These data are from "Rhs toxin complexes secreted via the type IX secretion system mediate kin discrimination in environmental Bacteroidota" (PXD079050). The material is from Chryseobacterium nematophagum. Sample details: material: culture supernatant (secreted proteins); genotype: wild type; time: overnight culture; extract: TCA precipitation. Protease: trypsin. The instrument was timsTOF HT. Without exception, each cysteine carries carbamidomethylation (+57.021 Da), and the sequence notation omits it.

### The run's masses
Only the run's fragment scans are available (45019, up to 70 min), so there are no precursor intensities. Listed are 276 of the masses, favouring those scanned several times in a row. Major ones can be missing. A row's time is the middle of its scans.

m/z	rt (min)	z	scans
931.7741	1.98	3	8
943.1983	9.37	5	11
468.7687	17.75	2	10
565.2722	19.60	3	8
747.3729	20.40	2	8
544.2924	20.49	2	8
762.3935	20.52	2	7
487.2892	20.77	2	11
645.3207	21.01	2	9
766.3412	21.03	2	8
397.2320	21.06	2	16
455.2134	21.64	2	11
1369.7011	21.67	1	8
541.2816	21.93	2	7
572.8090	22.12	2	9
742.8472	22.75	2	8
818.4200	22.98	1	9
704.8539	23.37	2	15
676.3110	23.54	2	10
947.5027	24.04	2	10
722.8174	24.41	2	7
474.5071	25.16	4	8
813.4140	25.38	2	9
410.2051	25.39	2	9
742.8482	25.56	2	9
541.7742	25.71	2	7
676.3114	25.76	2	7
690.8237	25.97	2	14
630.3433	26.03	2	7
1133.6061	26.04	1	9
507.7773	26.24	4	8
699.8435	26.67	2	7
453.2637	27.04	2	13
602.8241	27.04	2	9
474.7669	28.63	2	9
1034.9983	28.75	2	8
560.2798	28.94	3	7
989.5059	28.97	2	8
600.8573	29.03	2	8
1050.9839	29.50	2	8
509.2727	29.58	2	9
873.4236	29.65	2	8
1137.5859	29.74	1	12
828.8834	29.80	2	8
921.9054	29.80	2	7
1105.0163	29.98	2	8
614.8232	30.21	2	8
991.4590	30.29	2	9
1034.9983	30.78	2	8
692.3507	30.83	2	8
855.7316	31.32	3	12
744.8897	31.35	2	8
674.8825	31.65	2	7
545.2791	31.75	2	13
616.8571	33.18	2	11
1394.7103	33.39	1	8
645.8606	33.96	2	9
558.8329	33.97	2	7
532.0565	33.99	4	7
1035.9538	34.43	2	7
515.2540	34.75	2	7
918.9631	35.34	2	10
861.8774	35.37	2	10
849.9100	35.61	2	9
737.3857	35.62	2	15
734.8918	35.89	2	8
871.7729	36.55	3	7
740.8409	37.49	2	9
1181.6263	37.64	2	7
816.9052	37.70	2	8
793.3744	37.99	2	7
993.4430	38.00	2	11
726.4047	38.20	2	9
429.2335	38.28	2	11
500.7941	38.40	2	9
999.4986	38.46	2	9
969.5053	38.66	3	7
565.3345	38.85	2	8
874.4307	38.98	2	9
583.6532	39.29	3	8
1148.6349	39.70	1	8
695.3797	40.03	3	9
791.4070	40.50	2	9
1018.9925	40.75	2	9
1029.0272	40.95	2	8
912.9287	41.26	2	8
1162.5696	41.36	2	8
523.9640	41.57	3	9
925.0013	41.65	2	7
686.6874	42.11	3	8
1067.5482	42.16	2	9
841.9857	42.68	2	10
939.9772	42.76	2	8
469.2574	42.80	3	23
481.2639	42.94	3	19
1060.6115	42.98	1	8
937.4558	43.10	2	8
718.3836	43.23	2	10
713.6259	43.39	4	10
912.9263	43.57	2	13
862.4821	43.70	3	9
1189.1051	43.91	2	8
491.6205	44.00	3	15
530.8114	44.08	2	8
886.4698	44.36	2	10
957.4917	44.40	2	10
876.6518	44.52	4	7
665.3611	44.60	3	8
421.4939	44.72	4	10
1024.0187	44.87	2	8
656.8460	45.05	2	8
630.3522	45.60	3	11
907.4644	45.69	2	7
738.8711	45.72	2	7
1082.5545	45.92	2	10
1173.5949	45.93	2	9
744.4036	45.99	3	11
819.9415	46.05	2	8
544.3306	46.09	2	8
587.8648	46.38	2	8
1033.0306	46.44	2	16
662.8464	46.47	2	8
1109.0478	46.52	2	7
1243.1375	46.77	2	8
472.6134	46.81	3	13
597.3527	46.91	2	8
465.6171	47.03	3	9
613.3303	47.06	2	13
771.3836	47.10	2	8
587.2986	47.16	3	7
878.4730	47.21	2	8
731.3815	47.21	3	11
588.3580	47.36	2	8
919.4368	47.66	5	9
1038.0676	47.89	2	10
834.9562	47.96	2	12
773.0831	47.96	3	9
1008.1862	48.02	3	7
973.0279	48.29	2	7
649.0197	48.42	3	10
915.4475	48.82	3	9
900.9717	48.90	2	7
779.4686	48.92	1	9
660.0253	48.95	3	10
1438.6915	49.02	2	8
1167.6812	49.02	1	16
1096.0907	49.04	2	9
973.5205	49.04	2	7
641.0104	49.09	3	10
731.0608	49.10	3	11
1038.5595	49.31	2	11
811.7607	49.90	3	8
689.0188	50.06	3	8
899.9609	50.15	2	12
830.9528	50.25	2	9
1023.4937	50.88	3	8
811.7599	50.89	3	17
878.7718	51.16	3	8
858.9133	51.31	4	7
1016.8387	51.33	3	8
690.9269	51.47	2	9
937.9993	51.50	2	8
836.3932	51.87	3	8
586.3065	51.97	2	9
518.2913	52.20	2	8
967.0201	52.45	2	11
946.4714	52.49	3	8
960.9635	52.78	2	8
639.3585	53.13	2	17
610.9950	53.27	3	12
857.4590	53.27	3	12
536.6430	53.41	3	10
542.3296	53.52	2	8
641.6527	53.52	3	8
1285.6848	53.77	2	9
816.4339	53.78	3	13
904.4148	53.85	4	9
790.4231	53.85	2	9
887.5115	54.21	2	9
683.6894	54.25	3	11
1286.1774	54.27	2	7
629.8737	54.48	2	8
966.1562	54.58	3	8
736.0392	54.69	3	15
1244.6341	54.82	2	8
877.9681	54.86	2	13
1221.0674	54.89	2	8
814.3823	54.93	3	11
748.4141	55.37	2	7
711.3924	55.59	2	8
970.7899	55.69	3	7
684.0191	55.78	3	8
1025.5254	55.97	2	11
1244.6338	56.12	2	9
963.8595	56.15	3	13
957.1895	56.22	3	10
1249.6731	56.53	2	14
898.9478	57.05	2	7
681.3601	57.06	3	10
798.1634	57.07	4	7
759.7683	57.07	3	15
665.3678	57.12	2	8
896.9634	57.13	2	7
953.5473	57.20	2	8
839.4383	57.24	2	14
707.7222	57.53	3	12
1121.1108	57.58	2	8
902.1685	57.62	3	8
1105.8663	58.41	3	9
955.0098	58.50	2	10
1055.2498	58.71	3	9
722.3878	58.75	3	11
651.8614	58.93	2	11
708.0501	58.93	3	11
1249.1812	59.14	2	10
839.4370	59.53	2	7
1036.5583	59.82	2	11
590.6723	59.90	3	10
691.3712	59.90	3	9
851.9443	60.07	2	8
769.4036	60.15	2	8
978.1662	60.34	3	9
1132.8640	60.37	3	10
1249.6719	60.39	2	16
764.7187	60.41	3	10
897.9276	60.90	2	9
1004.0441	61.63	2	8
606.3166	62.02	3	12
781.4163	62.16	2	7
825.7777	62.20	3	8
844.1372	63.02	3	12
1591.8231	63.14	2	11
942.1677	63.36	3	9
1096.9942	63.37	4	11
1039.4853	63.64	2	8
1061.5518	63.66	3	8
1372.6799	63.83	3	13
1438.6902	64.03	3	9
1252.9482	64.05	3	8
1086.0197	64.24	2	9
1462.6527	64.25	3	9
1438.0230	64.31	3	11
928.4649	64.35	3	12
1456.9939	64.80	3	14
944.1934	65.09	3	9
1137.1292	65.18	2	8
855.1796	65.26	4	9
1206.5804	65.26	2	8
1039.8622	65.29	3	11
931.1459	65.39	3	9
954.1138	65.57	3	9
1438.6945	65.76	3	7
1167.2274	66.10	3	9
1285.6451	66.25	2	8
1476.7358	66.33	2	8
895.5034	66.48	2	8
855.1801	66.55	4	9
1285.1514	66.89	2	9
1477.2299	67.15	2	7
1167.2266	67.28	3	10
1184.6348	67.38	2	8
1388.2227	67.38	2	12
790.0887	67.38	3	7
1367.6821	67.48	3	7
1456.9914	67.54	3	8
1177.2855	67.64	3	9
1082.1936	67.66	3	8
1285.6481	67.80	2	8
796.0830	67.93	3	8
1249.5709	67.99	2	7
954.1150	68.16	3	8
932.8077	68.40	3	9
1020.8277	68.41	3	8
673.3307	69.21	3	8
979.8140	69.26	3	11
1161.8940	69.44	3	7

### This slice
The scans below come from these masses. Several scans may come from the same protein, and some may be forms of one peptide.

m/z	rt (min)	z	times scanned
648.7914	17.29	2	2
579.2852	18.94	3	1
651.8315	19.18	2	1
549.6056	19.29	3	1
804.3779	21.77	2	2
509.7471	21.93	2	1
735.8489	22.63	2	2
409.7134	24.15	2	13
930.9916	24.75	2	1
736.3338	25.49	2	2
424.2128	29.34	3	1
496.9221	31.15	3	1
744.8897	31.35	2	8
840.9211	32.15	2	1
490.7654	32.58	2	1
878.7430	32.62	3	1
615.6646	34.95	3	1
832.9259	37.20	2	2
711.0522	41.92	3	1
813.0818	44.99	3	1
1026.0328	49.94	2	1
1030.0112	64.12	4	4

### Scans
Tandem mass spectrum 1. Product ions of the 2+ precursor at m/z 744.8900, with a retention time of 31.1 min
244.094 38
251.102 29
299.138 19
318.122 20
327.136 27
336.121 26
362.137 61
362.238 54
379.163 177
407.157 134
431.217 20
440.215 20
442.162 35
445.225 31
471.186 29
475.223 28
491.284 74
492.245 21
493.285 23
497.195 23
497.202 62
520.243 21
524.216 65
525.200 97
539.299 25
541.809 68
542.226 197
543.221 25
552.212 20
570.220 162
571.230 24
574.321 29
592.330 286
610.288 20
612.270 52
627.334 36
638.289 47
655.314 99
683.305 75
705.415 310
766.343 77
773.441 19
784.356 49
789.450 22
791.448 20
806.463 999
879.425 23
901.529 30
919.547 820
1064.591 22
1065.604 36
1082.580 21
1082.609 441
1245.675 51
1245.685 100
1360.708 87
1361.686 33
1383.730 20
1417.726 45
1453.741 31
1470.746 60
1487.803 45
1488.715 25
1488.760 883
Fragment assignments: 244.094 b_3 | 299.138 int YY-28 | 327.136 int YY | 336.121 int GDY | 362.238 y_3 | 379.163 a_4 | 407.157 b_4 | 431.217 int ITES | 442.162 int DYY | 491.284 y_4 | 541.809 y_9^2 | 542.226 a_5 | 552.212 b_5-18 | 570.220 b_5 | 574.321 y_5-18 | 592.330 y_5 | 655.314 a_6 | 683.305 b_6 | 705.415 y_6 | 766.343 b_7-18 | 784.356 b_7 | 806.463 y_7 | 879.425 b_8-18 | 901.529 y_8-18 | 919.547 y_8 | 1064.591 y_9-18 | 1082.609 y_9 | 1245.675 y_10 | 1360.708 y_11 | 1417.726 y_12 | 1488.760 prec
Hits:
1. AGDYYLTITESKK, probability 0.99
Source protein: DUF3276 family protein (D1631_17570, A0A3M7TJG7)

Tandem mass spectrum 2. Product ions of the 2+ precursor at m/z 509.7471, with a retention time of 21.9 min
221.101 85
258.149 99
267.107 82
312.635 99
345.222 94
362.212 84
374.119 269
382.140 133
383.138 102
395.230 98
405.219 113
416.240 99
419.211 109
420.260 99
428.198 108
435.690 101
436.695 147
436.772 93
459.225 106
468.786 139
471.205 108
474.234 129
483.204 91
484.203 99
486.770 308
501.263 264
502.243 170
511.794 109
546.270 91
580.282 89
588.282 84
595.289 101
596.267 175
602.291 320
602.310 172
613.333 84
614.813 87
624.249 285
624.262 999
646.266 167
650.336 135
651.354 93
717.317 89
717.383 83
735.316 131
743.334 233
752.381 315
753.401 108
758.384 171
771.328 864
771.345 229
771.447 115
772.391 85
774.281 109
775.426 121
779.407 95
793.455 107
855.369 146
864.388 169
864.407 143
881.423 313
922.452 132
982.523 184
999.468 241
Fragment assignments: 267.107 b_2 | 312.635 b_5^2 | 374.119 int EN(+0.98)E | 382.140 b_3 | 395.230 y_3 | 436.695 b_7^2 | 596.267 a_5 | 624.262 b_5 | 743.334 a_6 | 752.381 y_6 | 771.328 b_6 | 864.407 y_7-17 | 881.423 y_7
Hits:
1. HEN(+0.98)EIFTK, probability 0.95
Source protein: DUF3276 family protein (D1631_17570, A0A3M7TJG7)

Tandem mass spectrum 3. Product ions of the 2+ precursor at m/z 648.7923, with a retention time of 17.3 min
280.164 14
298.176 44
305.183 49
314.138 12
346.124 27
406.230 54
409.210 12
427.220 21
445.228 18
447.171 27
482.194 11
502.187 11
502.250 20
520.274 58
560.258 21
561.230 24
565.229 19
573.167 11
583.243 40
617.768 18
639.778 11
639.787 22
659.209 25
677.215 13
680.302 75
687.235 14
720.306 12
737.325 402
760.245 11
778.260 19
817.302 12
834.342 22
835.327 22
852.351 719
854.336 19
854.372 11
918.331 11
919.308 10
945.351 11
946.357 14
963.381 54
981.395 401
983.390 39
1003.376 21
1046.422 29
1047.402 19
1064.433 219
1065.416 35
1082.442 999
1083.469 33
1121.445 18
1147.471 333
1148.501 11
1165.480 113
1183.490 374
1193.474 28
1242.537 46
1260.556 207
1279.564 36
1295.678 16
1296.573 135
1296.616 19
Fragment assignments: 298.176 b_3-18 | 305.183 y_3 | 346.124 int TED | 406.230 y_4 | 427.220 b_4-18 | 445.228 b_4 | 447.171 int TTED | 482.194 y_9-18^2 | 520.274 y_5 | 560.258 b_5 | 583.243 y_11-18^2 | 639.787 prec-18^2 | 680.302 y_6 | 720.306 y_7-17 | 737.325 y_7 | 834.342 y_8-18 | 835.327 y_8-17 | 852.351 y_8 | 963.381 y_9-18 | 981.395 y_9 | 1064.433 y_10-18 | 1065.416 y_10-17 | 1082.442 y_10 | 1165.480 y_11-18 | 1183.490 y_11 | 1296.573 prec
Hits:
1. ITTEDGCNTSAK, probability 0.99
Source protein: Gliding motility-associated C-terminal domain-containing protein (D1632_17905, A0A3M7L881)

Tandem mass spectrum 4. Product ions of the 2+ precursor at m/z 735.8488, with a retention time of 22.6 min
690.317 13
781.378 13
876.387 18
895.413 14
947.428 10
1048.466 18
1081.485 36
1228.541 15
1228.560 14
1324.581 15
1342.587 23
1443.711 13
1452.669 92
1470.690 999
Fragment assignments: 690.317 b_6 | 781.378 y_7 | 876.387 b_8 | 895.413 y_8 | 947.428 b_9 | 1048.466 b_10 | 1081.485 y_10 | 1228.541 y_11 | 1324.581 b_12 | 1342.587 y_12 | 1470.690 prec
Hits:
1. KNFGENGEATFEK, probability 0.90
Source protein: DUF3276 family protein (D1631_17570, A0A3M7TJG7)

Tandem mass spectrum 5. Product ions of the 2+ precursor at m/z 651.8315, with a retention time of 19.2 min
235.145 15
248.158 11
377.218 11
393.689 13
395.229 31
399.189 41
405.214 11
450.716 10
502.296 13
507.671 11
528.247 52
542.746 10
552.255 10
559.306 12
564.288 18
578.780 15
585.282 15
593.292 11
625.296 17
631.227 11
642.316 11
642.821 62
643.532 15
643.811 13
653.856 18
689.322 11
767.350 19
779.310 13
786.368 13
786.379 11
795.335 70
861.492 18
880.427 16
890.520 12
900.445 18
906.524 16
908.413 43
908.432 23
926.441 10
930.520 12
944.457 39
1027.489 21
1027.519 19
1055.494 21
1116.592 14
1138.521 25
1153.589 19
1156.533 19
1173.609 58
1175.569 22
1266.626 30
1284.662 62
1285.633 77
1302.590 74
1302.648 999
Relative to scan 2, the neutral mass is about 284.17 Da heavier. The peaks in common include scan 2's y_3. Moved by the same mass, divided by the ion's charge: that scan's b_5 to 908.413 (b_7 here), b_6 to 1055.494 (b_8 here), b_7^2 to 578.780 (b_9^2 here).
Fragment assignments: 248.158 y_2 | 377.218 y_3-18 | 395.229 y_3 | 528.247 b_8^2 | 552.255 b_4 | 578.780 b_9^2 | 642.821 prec-18^2 | 795.335 b_6 | 880.427 y_7 | 908.413 b_7 | 1027.489 a_8 | 1055.494 b_8 | 1138.521 b_9-18 | 1156.533 b_9 | 1173.609 y_9 | 1302.648 prec
Hits:
1. ERHENEIFTK, probability 0.99
Source protein: DUF3276 family protein (D1631_17570, A0A3M7TJG7)

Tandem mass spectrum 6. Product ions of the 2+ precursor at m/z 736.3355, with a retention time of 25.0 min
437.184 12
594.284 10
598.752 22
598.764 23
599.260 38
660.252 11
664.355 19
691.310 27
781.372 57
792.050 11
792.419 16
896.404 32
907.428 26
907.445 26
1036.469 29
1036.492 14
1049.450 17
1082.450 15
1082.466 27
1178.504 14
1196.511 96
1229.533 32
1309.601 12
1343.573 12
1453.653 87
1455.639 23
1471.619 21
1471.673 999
Relative to scan 4, this peptide measures about 0.97 Da heavier. The peaks in common include scan 4's y_7. Shifted by that mass: that scan's b_10 to 1049.450, y_8 to 896.404, y_10 to 1082.466, y_11 to 1229.533, y_12 to 1343.573.
Fragment assignments: 598.764 b_11^2 | 691.310 b_6 | 781.372 y_7 | 896.404 y_8 | 1049.450 b_10 | 1082.466 y_10 | 1178.504 b_11-18 | 1196.511 b_11 | 1229.533 y_11 | 1343.573 y_12 | 1471.673 prec
Hits:
1. KNFGEN(+0.98)GEATFEK, probability 0.99
Source protein: DUF3276 family protein (D1631_17570, A0A3M7TJG7)

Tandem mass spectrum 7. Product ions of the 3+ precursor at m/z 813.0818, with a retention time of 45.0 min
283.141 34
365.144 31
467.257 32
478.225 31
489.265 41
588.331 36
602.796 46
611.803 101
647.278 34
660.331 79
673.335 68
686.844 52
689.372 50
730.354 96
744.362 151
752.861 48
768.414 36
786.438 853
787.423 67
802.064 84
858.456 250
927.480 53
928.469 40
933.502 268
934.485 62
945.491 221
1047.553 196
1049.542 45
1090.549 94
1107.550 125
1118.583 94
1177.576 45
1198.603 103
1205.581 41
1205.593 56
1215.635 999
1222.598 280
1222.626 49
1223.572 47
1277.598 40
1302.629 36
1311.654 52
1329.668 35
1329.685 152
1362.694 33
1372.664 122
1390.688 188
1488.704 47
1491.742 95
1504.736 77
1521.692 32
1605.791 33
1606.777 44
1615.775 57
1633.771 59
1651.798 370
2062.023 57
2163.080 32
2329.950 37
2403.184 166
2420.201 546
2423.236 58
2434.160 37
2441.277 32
Fragment assignments: no assignments
Hits: none found
Some peaks fit a peptide that may have been co-isolated: KSQTIDALSYNPANFPTVNVEK [z=3] - 489.265 y_4 | 588.331 y_5 | 786.438 y_7 | 933.502 y_8 | 1047.553 y_9 | 1118.583 y_10 | 1215.635 y_11 | 1329.685 y_12 | 2062.023 b_19

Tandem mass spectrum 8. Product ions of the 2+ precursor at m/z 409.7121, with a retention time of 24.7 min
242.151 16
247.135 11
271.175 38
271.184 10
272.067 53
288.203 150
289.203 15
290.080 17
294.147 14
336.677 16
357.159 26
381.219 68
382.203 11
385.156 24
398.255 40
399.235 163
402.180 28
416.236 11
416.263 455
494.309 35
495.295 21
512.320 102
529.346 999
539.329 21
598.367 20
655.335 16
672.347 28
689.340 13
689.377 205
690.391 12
Fragment assignments: 242.151 int AGI | 271.175 y_2-17 | 272.067 b_2-18 | 288.203 y_2 | 290.080 b_2 | 336.677 y_6-17^2 | 402.180 int CAGI | 512.320 y_5-17 | 529.346 y_5 | 672.347 y_6-17 | 689.377 y_6
Hits:
1. ECAGIIR, probability 0.35
2. anything else, probability 0.65

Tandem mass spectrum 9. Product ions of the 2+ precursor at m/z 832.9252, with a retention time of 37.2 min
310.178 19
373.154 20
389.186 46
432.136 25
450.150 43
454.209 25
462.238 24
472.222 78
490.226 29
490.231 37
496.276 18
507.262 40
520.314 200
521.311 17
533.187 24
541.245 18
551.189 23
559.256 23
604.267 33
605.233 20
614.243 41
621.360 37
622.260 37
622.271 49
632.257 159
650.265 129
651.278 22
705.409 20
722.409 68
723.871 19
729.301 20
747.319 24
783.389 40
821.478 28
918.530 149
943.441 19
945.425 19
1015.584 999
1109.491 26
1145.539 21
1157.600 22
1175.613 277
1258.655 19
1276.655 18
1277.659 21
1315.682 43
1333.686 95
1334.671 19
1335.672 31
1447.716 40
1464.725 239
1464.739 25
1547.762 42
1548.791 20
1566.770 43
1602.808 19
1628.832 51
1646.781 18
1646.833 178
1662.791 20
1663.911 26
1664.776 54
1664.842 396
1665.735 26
Fragment assignments: 310.178 y_2 | 389.186 b_4 | 450.150 int MGTC | 454.209 int CPPV | 462.238 a_5 | 472.222 b_5-18 | 490.231 b_5 | 496.276 int PPVTT | 520.314 y_4 | 621.360 y_5 | 622.271 a_6 | 632.257 b_6-18 | 650.265 b_6 | 722.409 y_6 | 729.301 b_7-18 | 747.319 b_7 | 783.389 y_14^2 | 821.478 y_7 | 918.530 y_8 | 943.441 b_9 | 1015.584 y_9 | 1145.539 b_11 | 1157.600 y_10-18 | 1175.613 y_10 | 1258.655 y_11-18 | 1276.655 y_11 | 1277.659 y_11 isotope | 1315.682 y_12-18 | 1333.686 y_12 | 1464.725 y_13 | 1547.762 y_14-18 | 1664.842 prec
Hits:
1. VTMGTCPPVTTPIYK, probability 0.99
Source protein: Gliding motility-associated C-terminal domain-containing protein (D1632_17905, A0A3M7L881)

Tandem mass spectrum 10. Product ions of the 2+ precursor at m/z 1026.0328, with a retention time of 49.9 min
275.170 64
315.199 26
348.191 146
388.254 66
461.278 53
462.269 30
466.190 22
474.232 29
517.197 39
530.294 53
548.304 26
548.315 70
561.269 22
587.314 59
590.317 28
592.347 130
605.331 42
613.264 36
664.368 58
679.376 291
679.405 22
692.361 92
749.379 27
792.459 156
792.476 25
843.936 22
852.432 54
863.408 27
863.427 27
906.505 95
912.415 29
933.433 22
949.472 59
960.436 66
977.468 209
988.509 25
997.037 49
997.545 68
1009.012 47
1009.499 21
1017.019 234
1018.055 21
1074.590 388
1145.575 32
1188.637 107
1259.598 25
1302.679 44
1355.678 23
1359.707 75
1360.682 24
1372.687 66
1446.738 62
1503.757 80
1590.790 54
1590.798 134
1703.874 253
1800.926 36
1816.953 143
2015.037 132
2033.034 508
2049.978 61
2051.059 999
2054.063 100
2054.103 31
Fragment assignments: 275.170 y_3 | 348.191 b_3 | 388.254 y_4 | 461.278 b_4 | 530.294 b_5-18 | 548.304 b_5 | 587.314 b_6-18 | 592.347 y_6 | 605.331 b_6 | 664.368 a_7 | 679.376 y_7 | 692.361 b_7 | 749.379 b_8 | 792.459 y_8 | 843.936 y_18-17^2 | 852.432 y_18^2 | 863.427 b_9 | 906.505 y_9 | 949.472 a_10 | 960.436 b_10-17 | 977.468 b_10 | 1017.019 prec-18^2 | 1074.590 y_11 | 1188.637 y_12 | 1259.598 b_13 | 1302.679 y_13 | 1359.707 y_14 | 1372.687 b_14 | 1446.738 y_15 | 1503.757 y_16 | 1590.790 y_17 | 1703.874 y_18 | 1816.953 y_19 | 2051.059 prec
Hits:
1. SFILSGSGNNPANLSGFIGAK, probability 0.99
Source protein: Gliding motility-associated C-terminal domain-containing protein (D1632_17905, A0A3M7L881)

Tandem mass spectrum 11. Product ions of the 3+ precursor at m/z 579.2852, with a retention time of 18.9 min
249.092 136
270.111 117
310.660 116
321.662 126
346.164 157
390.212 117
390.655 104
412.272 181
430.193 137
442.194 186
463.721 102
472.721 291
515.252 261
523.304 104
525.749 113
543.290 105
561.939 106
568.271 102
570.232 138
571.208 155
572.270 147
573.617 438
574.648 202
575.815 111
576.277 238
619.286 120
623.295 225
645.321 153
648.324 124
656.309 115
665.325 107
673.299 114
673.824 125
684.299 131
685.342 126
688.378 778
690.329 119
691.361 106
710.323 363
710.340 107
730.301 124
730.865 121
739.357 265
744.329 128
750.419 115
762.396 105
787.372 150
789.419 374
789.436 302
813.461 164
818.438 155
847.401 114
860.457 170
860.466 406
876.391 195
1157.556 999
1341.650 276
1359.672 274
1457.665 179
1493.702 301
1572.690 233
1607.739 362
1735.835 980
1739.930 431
Compared with scan 4, the neutral mass is about 265.15 Da heavier. Shared peaks include scan 4's b_6 and b_8. Shifted by that mass: scan 4's y_11 to 1493.702 (y_13 here), y_12 to 1607.739 (y_14 here).
Fragment assignments: 390.212 b_3 | 412.272 y_3 | 515.252 y_9-17^2 | 523.304 y_4-18 | 572.270 y_10-17^2 | 573.617 prec-17^3 | 576.277 b_5 | 645.321 y_11^2 | 673.299 b_6-17 | 673.824 y_12^2 | 688.378 y_5 | 690.329 b_6 | 730.301 b_7-17 | 789.419 y_6 | 860.466 y_7 | 876.391 b_8 | 1493.702 y_13 | 1572.690 b_14-17 | 1607.739 y_14 | 1735.835 prec
Hits:
1. KNFGENGEATFEKHK, probability 0.99
Source protein: DUF3276 family protein (D1631_17570, A0A3M7TJG7)

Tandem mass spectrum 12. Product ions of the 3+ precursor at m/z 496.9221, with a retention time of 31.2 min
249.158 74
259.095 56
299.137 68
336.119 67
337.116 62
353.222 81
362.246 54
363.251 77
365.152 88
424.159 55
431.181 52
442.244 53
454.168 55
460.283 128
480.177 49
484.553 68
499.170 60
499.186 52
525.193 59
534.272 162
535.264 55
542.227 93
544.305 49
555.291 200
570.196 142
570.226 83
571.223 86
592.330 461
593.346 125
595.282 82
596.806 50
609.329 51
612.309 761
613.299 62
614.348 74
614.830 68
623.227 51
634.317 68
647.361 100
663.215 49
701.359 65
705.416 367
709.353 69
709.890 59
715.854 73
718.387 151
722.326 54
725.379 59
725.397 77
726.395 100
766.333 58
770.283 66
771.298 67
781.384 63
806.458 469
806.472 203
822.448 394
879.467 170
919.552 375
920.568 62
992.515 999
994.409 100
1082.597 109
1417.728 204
The same neutral mass as scan 1, at another charge and at about the same time. The peaks in common include that scan's b_5, y_3, y_5, y_6, y_7, y_8, y_9 and y_12.
Fragment assignments: 336.119 int GDY | 362.246 y_3 | 460.283 y_8^2 | 499.186 int GDYY | 542.227 a_5 | 570.226 b_5 | 592.330 y_5 | 614.830 y_10-17^2 | 705.416 y_6 | 709.353 y_12^2 | 766.333 b_7-18 | 806.458 y_7 | 919.552 y_8 | 1082.597 y_9 | 1417.728 y_12
Hits:
1. AGDYYLTITESKK, probability 0.99
Source protein: DUF3276 family protein (D1631_17570, A0A3M7TJG7)

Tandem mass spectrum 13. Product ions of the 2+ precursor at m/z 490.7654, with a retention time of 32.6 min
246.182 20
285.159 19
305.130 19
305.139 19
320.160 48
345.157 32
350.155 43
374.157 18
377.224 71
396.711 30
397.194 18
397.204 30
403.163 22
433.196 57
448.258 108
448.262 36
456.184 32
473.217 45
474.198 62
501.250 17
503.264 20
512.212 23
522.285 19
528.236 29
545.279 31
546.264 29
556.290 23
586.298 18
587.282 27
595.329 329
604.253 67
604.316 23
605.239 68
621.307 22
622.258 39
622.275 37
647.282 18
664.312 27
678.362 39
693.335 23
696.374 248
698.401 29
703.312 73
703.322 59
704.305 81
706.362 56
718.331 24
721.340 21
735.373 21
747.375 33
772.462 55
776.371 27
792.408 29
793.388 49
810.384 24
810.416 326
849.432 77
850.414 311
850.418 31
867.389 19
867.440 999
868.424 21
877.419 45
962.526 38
Fragment assignments: 246.182 y_2 | 285.159 b_3 | 320.160 int TFA | 350.155 int FAM | 377.224 y_3 | 396.711 y_7-18^2 | 397.204 y_7-17^2 | 448.258 y_4 | 586.298 b_6-18 | 587.282 b_6-17 | 595.329 y_5 | 604.316 b_6 | 678.362 y_6-18 | 696.374 y_6 | 718.331 b_7-17 | 792.408 y_7-18 | 793.388 y_7-17 | 810.416 y_7 | 849.432 y_8-18 | 850.414 y_8-17 | 867.440 y_8
Hits:
1. LGNTFAMVK, probability 0.99
Source protein: Gliding motility-associated C-terminal domain-containing protein (D1632_17905, A0A3M7L881)

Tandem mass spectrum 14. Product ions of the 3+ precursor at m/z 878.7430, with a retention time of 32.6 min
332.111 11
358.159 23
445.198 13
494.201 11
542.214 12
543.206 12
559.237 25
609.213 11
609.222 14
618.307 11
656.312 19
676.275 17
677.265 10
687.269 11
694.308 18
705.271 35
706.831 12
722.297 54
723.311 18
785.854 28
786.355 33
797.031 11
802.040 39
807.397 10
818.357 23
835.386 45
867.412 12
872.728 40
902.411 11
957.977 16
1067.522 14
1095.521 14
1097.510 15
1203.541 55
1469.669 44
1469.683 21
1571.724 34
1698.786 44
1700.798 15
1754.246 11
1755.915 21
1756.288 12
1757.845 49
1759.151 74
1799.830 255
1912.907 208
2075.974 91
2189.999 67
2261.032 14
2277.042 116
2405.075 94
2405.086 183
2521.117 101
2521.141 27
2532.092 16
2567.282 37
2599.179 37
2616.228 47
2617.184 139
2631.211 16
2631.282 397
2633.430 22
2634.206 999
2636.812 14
Fragment assignments: 332.111 int DES | 358.159 b_3 | 445.198 b_4 | 542.214 b_5-17 | 559.237 b_5 | 656.312 y_12^2 | 694.308 a_6 | 705.271 b_6-17 | 706.831 y_13^2 | 722.297 b_6 | 785.854 y_15^2 | 786.355 y_15^2 isotope | 818.357 b_7-17 | 835.386 b_7 | 872.728 prec-18^3 | 1095.521 y_20^2 | 1203.541 y_22^2 | 1469.669 y_14 | 1698.786 y_16 | 1799.830 y_17 | 1912.907 y_18 | 2075.974 y_19 | 2189.999 y_20 | 2277.042 y_21 | 2521.117 y_23 | 2634.206 prec
Hits:
1. IDESNYITQTGTGSHSNMYISTSK, probability 0.99
Source protein: Gliding motility-associated C-terminal domain-containing protein (D1632_17905, A0A3M7L881)

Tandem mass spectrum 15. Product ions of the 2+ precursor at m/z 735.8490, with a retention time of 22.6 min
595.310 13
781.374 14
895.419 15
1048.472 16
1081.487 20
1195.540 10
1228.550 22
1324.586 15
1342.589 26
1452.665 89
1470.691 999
The same precursor as scan 4 and at about the same time. Recurring here: scan 4's b_10, b_12, y_7, y_8, y_10, y_11 and y_12.
Fragment assignments: 595.310 y_5 | 781.374 y_7 | 895.419 y_8 | 1048.472 b_10 | 1081.487 y_10 | 1195.540 b_11 | 1228.550 y_11 | 1324.586 b_12 | 1342.589 y_12 | 1470.691 prec
Hits:
1. KNFGENGEATFEK, probability 0.90
Source protein: DUF3276 family protein (D1631_17570, A0A3M7TJG7)

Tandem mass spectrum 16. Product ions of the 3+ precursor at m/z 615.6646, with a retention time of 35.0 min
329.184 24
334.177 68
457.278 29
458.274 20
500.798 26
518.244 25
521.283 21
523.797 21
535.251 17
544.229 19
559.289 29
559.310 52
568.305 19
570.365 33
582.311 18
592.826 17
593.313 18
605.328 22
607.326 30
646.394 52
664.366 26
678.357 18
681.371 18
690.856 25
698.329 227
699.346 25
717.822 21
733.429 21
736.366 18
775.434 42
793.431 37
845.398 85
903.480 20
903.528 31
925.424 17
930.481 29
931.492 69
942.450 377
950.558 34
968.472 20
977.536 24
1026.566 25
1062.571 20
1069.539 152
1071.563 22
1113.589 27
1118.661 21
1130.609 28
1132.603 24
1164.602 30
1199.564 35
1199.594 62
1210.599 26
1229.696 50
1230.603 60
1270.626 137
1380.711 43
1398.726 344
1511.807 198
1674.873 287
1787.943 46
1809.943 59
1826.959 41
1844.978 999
Fragment assignments: 329.184 int KAE | 334.177 b_3 | 457.278 int KAEK | 500.798 b_9^2 | 518.244 y_4-17 | 646.394 b_6 | 690.856 y_11-18^2 | 698.329 y_5 | 775.434 b_7 | 845.398 y_6 | 903.528 b_8 | 925.424 y_7-17 | 942.450 y_7 | 1199.594 y_9 | 1270.626 y_10 | 1380.711 y_11-18 | 1398.726 y_11 | 1511.807 y_12 | 1674.873 y_13 | 1787.943 y_14 | 1844.978 prec
Hits:
1. GLYLKAEKPFYCSLR, probability 0.99
Source protein: Gliding motility-associated C-terminal domain-containing protein (D1632_17905, A0A3M7L881)

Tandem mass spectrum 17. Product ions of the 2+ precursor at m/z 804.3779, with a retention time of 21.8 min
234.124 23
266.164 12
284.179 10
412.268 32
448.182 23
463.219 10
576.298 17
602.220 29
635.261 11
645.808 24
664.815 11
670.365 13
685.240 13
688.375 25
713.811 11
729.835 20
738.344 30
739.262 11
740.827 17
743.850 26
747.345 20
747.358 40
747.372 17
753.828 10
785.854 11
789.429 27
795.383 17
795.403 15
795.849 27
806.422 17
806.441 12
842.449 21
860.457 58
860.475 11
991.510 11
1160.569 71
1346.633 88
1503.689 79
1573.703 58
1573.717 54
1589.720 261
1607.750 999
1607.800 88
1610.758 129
Compared with scan 11, the neutral mass is about 128.09 Da lighter. Shared peaks include that scan's y_3, y_5, y_6 and y_7. Shifted by that mass: scan 11's b_5 to 448.182 (b_4 here).
Fragment assignments: 234.124 a_2 | 412.268 y_3 | 448.182 b_4 | 602.220 b_6-17 | 664.815 y_12-18^2 | 670.365 y_5-18 | 688.375 y_5 | 738.344 y_13-18^2 | 747.358 y_13^2 | 789.429 y_6 | 795.383 prec-18^2 | 795.849 prec-17^2 | 842.449 y_7-18 | 860.457 y_7 | 1160.569 y_10 | 1346.633 y_12 | 1607.750 prec
Hits:
1. NFGENGEATFEKHK, probability 0.99
Source protein: DUF3276 family protein (D1631_17570, A0A3M7TJG7)

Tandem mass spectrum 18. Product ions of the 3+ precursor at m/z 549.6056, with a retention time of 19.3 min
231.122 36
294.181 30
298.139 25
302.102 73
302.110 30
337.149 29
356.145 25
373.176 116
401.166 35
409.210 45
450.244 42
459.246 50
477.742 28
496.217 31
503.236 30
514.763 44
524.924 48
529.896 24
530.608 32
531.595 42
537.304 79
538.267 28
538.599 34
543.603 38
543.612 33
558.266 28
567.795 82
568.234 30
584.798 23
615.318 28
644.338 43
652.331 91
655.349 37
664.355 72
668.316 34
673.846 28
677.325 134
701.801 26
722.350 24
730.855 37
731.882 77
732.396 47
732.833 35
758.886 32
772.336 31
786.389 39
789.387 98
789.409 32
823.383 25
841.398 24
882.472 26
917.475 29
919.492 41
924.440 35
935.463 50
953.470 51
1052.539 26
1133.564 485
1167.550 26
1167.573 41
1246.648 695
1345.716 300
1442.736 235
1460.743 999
Fragment assignments: 294.181 y_2 | 302.102 b_3 | 401.166 b_4 | 409.210 y_3 | 450.244 y_7-18^2 | 459.246 y_7^2 | 496.217 int HDKD | 514.763 y_8-18^2 | 537.304 y_4 | 543.603 prec-18^3 | 615.318 y_10-17^2 | 652.331 y_5 | 664.355 y_11-18^2 | 668.316 b_12-18^2 | 677.325 b_12^2 | 722.350 y_12-17^2 | 786.389 y_13-18^2 | 789.387 y_6 | 841.398 b_8-17 | 917.475 y_7 | 1133.564 y_9 | 1246.648 y_10 | 1345.716 y_11 | 1442.736 y_12-18 | 1460.743 y_12
Hits:
1. GEDVISEKHDKDFK, probability 0.99
Source protein: DUF3276 family protein (D1631_17570, A0A3M7TJG7)

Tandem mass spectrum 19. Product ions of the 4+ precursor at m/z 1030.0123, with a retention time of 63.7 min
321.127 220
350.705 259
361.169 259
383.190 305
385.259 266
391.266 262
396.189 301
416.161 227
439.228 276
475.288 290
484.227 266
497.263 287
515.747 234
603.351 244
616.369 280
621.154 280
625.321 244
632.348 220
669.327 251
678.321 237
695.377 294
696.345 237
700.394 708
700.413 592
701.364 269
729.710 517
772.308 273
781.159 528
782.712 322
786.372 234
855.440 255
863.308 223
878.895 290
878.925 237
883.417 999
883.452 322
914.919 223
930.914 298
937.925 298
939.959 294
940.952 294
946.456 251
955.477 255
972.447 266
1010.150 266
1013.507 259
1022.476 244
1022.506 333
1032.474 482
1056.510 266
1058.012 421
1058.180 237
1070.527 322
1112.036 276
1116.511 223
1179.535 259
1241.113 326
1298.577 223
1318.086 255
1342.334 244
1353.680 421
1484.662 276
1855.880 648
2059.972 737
Fragment assignments: no assignments
Hits: no confident match

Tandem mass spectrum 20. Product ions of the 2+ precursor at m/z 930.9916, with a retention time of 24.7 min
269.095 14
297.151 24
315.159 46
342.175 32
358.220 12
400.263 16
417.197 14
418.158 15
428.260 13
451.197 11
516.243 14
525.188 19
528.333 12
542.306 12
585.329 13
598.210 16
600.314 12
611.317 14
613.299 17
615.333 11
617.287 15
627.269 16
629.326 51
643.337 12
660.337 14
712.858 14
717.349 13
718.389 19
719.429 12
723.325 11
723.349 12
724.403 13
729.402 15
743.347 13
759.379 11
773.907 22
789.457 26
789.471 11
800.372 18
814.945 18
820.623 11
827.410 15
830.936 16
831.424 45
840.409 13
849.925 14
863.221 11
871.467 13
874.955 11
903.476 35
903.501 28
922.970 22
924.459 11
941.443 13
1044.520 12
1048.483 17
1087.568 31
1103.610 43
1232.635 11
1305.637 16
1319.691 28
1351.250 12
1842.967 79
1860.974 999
Fragment assignments: 297.151 b_3-18 | 611.317 b_6-18 | 629.326 b_6 | 660.337 y_12^2 | 773.907 y_14^2 | 789.457 y_7 | 830.936 y_15^2 | 903.501 y_8 | 941.443 b_9-17 | 1103.610 y_10 | 1232.635 y_11 | 1319.691 y_12 | 1860.974 prec
Hits:
1. ISNINSESINASKQEVK, probability 0.90
Source protein: Uncharacterized protein (D1632_14910, A0A3M7L7W7)

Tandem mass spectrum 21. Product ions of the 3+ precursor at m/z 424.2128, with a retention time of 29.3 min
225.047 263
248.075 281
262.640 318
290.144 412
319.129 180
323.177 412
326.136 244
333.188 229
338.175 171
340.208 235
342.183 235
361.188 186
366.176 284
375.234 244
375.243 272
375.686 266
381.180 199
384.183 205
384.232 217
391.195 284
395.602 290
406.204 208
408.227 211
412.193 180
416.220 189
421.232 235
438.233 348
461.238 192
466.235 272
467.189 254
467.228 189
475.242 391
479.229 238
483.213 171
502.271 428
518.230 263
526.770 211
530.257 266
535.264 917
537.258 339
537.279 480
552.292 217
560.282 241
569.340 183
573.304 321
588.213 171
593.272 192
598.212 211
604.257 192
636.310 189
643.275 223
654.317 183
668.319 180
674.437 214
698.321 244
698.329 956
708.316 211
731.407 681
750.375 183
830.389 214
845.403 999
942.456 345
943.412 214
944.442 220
Compared with scan 16, the neutral mass is about 574.36 Da lighter. Shared peaks include that scan's y_5, y_6 and y_7.
Fragment assignments: 375.234 y_3 | 408.227 b_4-18 | 483.213 b_8-18^2 | 502.271 int EKPF | 518.230 y_4-17 | 526.770 y_8-18^2 | 535.264 y_4 | 573.304 b_5 | 698.329 y_5 | 845.403 y_6 | 942.456 y_7
Hits:
1. AEKPFYCSLR, probability 0.99
Source protein: Gliding motility-associated C-terminal domain-containing protein (D1632_17905, A0A3M7L881)

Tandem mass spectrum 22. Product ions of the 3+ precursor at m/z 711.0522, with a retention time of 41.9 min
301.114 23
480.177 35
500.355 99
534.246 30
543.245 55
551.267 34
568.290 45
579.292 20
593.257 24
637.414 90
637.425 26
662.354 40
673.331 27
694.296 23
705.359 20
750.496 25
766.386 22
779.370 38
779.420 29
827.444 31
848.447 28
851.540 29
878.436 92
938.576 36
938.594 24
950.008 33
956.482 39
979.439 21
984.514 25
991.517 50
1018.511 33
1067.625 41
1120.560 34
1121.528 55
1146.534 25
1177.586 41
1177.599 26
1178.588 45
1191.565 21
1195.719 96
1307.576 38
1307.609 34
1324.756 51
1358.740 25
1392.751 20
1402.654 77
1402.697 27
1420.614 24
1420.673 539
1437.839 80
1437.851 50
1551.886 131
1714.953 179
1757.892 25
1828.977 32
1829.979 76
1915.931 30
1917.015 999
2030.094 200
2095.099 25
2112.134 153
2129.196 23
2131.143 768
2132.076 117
Fragment assignments: no assignments
Hits: none found

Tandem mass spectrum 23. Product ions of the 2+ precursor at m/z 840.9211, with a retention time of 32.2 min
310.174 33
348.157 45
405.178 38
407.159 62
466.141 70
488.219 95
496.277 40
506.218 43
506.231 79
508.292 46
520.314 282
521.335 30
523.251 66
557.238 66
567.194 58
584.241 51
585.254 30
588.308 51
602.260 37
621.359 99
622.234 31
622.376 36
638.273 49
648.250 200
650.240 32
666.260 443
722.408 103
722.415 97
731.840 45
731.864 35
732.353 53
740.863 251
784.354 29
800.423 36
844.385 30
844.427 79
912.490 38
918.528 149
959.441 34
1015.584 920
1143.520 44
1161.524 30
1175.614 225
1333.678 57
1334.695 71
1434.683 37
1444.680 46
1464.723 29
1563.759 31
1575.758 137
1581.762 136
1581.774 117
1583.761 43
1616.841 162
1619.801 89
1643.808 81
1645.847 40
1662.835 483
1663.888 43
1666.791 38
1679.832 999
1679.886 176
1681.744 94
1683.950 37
Relative to scan 9, the neutral mass is about 15.99 Da heavier. The peaks in common include that scan's y_2, y_4, y_5, y_6, y_8, y_9, y_10 and y_12. Moved by the same mass: that scan's b_4 to 405.178, b_5 to 506.231, b_6 to 666.260, b_9 to 959.441, b_11 to 1161.524.
Fragment assignments: 310.174 y_2 | 348.157 b_3 | 405.178 b_4 | 407.159 int TM(+15.99)GT | 466.141 int M(+15.99)GTC | 488.219 b_5-18 | 496.277 int PPVTT | 506.231 b_5 | 508.292 y_9^2 | 520.314 y_4 | 588.308 y_10^2 | 602.260 b_6-64 | 621.359 y_5 | 648.250 b_6-18 | 666.260 b_6 | 722.408 y_6 | 731.864 y_13-18^2 | 732.353 y_13-17^2 | 740.863 y_13^2 | 918.528 y_8 | 959.441 b_9 | 1015.584 y_9 | 1143.520 b_11-18 | 1161.524 b_11 | 1175.614 y_10 | 1333.678 y_12 | 1563.759 y_14-18 | 1581.762 y_14
Hits:
1. VTM(+15.99)GTCPPVTTPIYK, probability 0.99
Source protein: Gliding motility-associated C-terminal domain-containing protein (D1632_17905, A0A3M7L881)

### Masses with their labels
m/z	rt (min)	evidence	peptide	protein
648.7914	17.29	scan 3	ITTEDGCNTSAK	Gliding motility-associated C-terminal domain-containing protein (A0A3M7L881)
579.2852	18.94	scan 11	KNFGENGEATFEKHK	DUF3276 family protein (A0A3M7TJG7)
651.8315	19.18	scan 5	ERHENEIFTK	DUF3276 family protein (A0A3M7TJG7)
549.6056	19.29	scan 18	GEDVISEKHDKDFK	DUF3276 family protein (A0A3M7TJG7)
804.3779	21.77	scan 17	NFGENGEATFEKHK	DUF3276 family protein (A0A3M7TJG7)
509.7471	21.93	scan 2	HEN(+0.98)EIFTK	DUF3276 family protein (A0A3M7TJG7)
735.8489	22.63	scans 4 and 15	KNFGENGEATFEK	DUF3276 family protein (A0A3M7TJG7)
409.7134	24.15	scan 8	ECAGIIR (only a guess)	-
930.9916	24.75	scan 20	ISNINSESINASKQEVK	Uncharacterized protein (A0A3M7L7W7)
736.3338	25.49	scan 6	KNFGEN(+0.98)GEATFEK	DUF3276 family protein (A0A3M7TJG7)
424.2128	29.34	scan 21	AEKPFYCSLR	Gliding motility-associated C-terminal domain-containing protein (A0A3M7L881)
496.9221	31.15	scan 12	AGDYYLTITESKK	DUF3276 family protein (A0A3M7TJG7)
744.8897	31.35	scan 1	AGDYYLTITESKK	DUF3276 family protein (A0A3M7TJG7)
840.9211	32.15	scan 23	VTM(+15.99)GTCPPVTTPIYK	Gliding motility-associated C-terminal domain-containing protein (A0A3M7L881)
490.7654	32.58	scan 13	LGNTFAMVK	Gliding motility-associated C-terminal domain-containing protein (A0A3M7L881)
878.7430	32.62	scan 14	IDESNYITQTGTGSHSNMYISTSK	Gliding motility-associated C-terminal domain-containing protein (A0A3M7L881)
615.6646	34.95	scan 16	GLYLKAEKPFYCSLR	Gliding motility-associated C-terminal domain-containing protein (A0A3M7L881)
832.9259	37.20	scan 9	VTMGTCPPVTTPIYK	Gliding motility-associated C-terminal domain-containing protein (A0A3M7L881)
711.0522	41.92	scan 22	unassigned	-
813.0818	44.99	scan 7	unassigned	-
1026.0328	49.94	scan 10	SFILSGSGNNPANLSGFIGAK	Gliding motility-associated C-terminal domain-containing protein (A0A3M7L881)
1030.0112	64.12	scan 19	unassigned	-

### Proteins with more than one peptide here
- Scans 1, 2, 4, 5, 6, 11, 12, 15, 17 and 18: 7 peptides of DUF3276 family protein (D1631_17570, A0A3M7TJG7). These scans cover residues 6-15, 33-59 and 86-99 of its 111 residues.
- Scans 3, 9, 10, 13, 14, 16, 21 and 23: 7 peptides of Gliding motility-associated C-terminal domain-containing protein (D1632_17905, A0A3M7L881). These scans cover residues 98-112, 193-213, 252-260, 304-327, 510-524 and 687-698 of its 936 residues.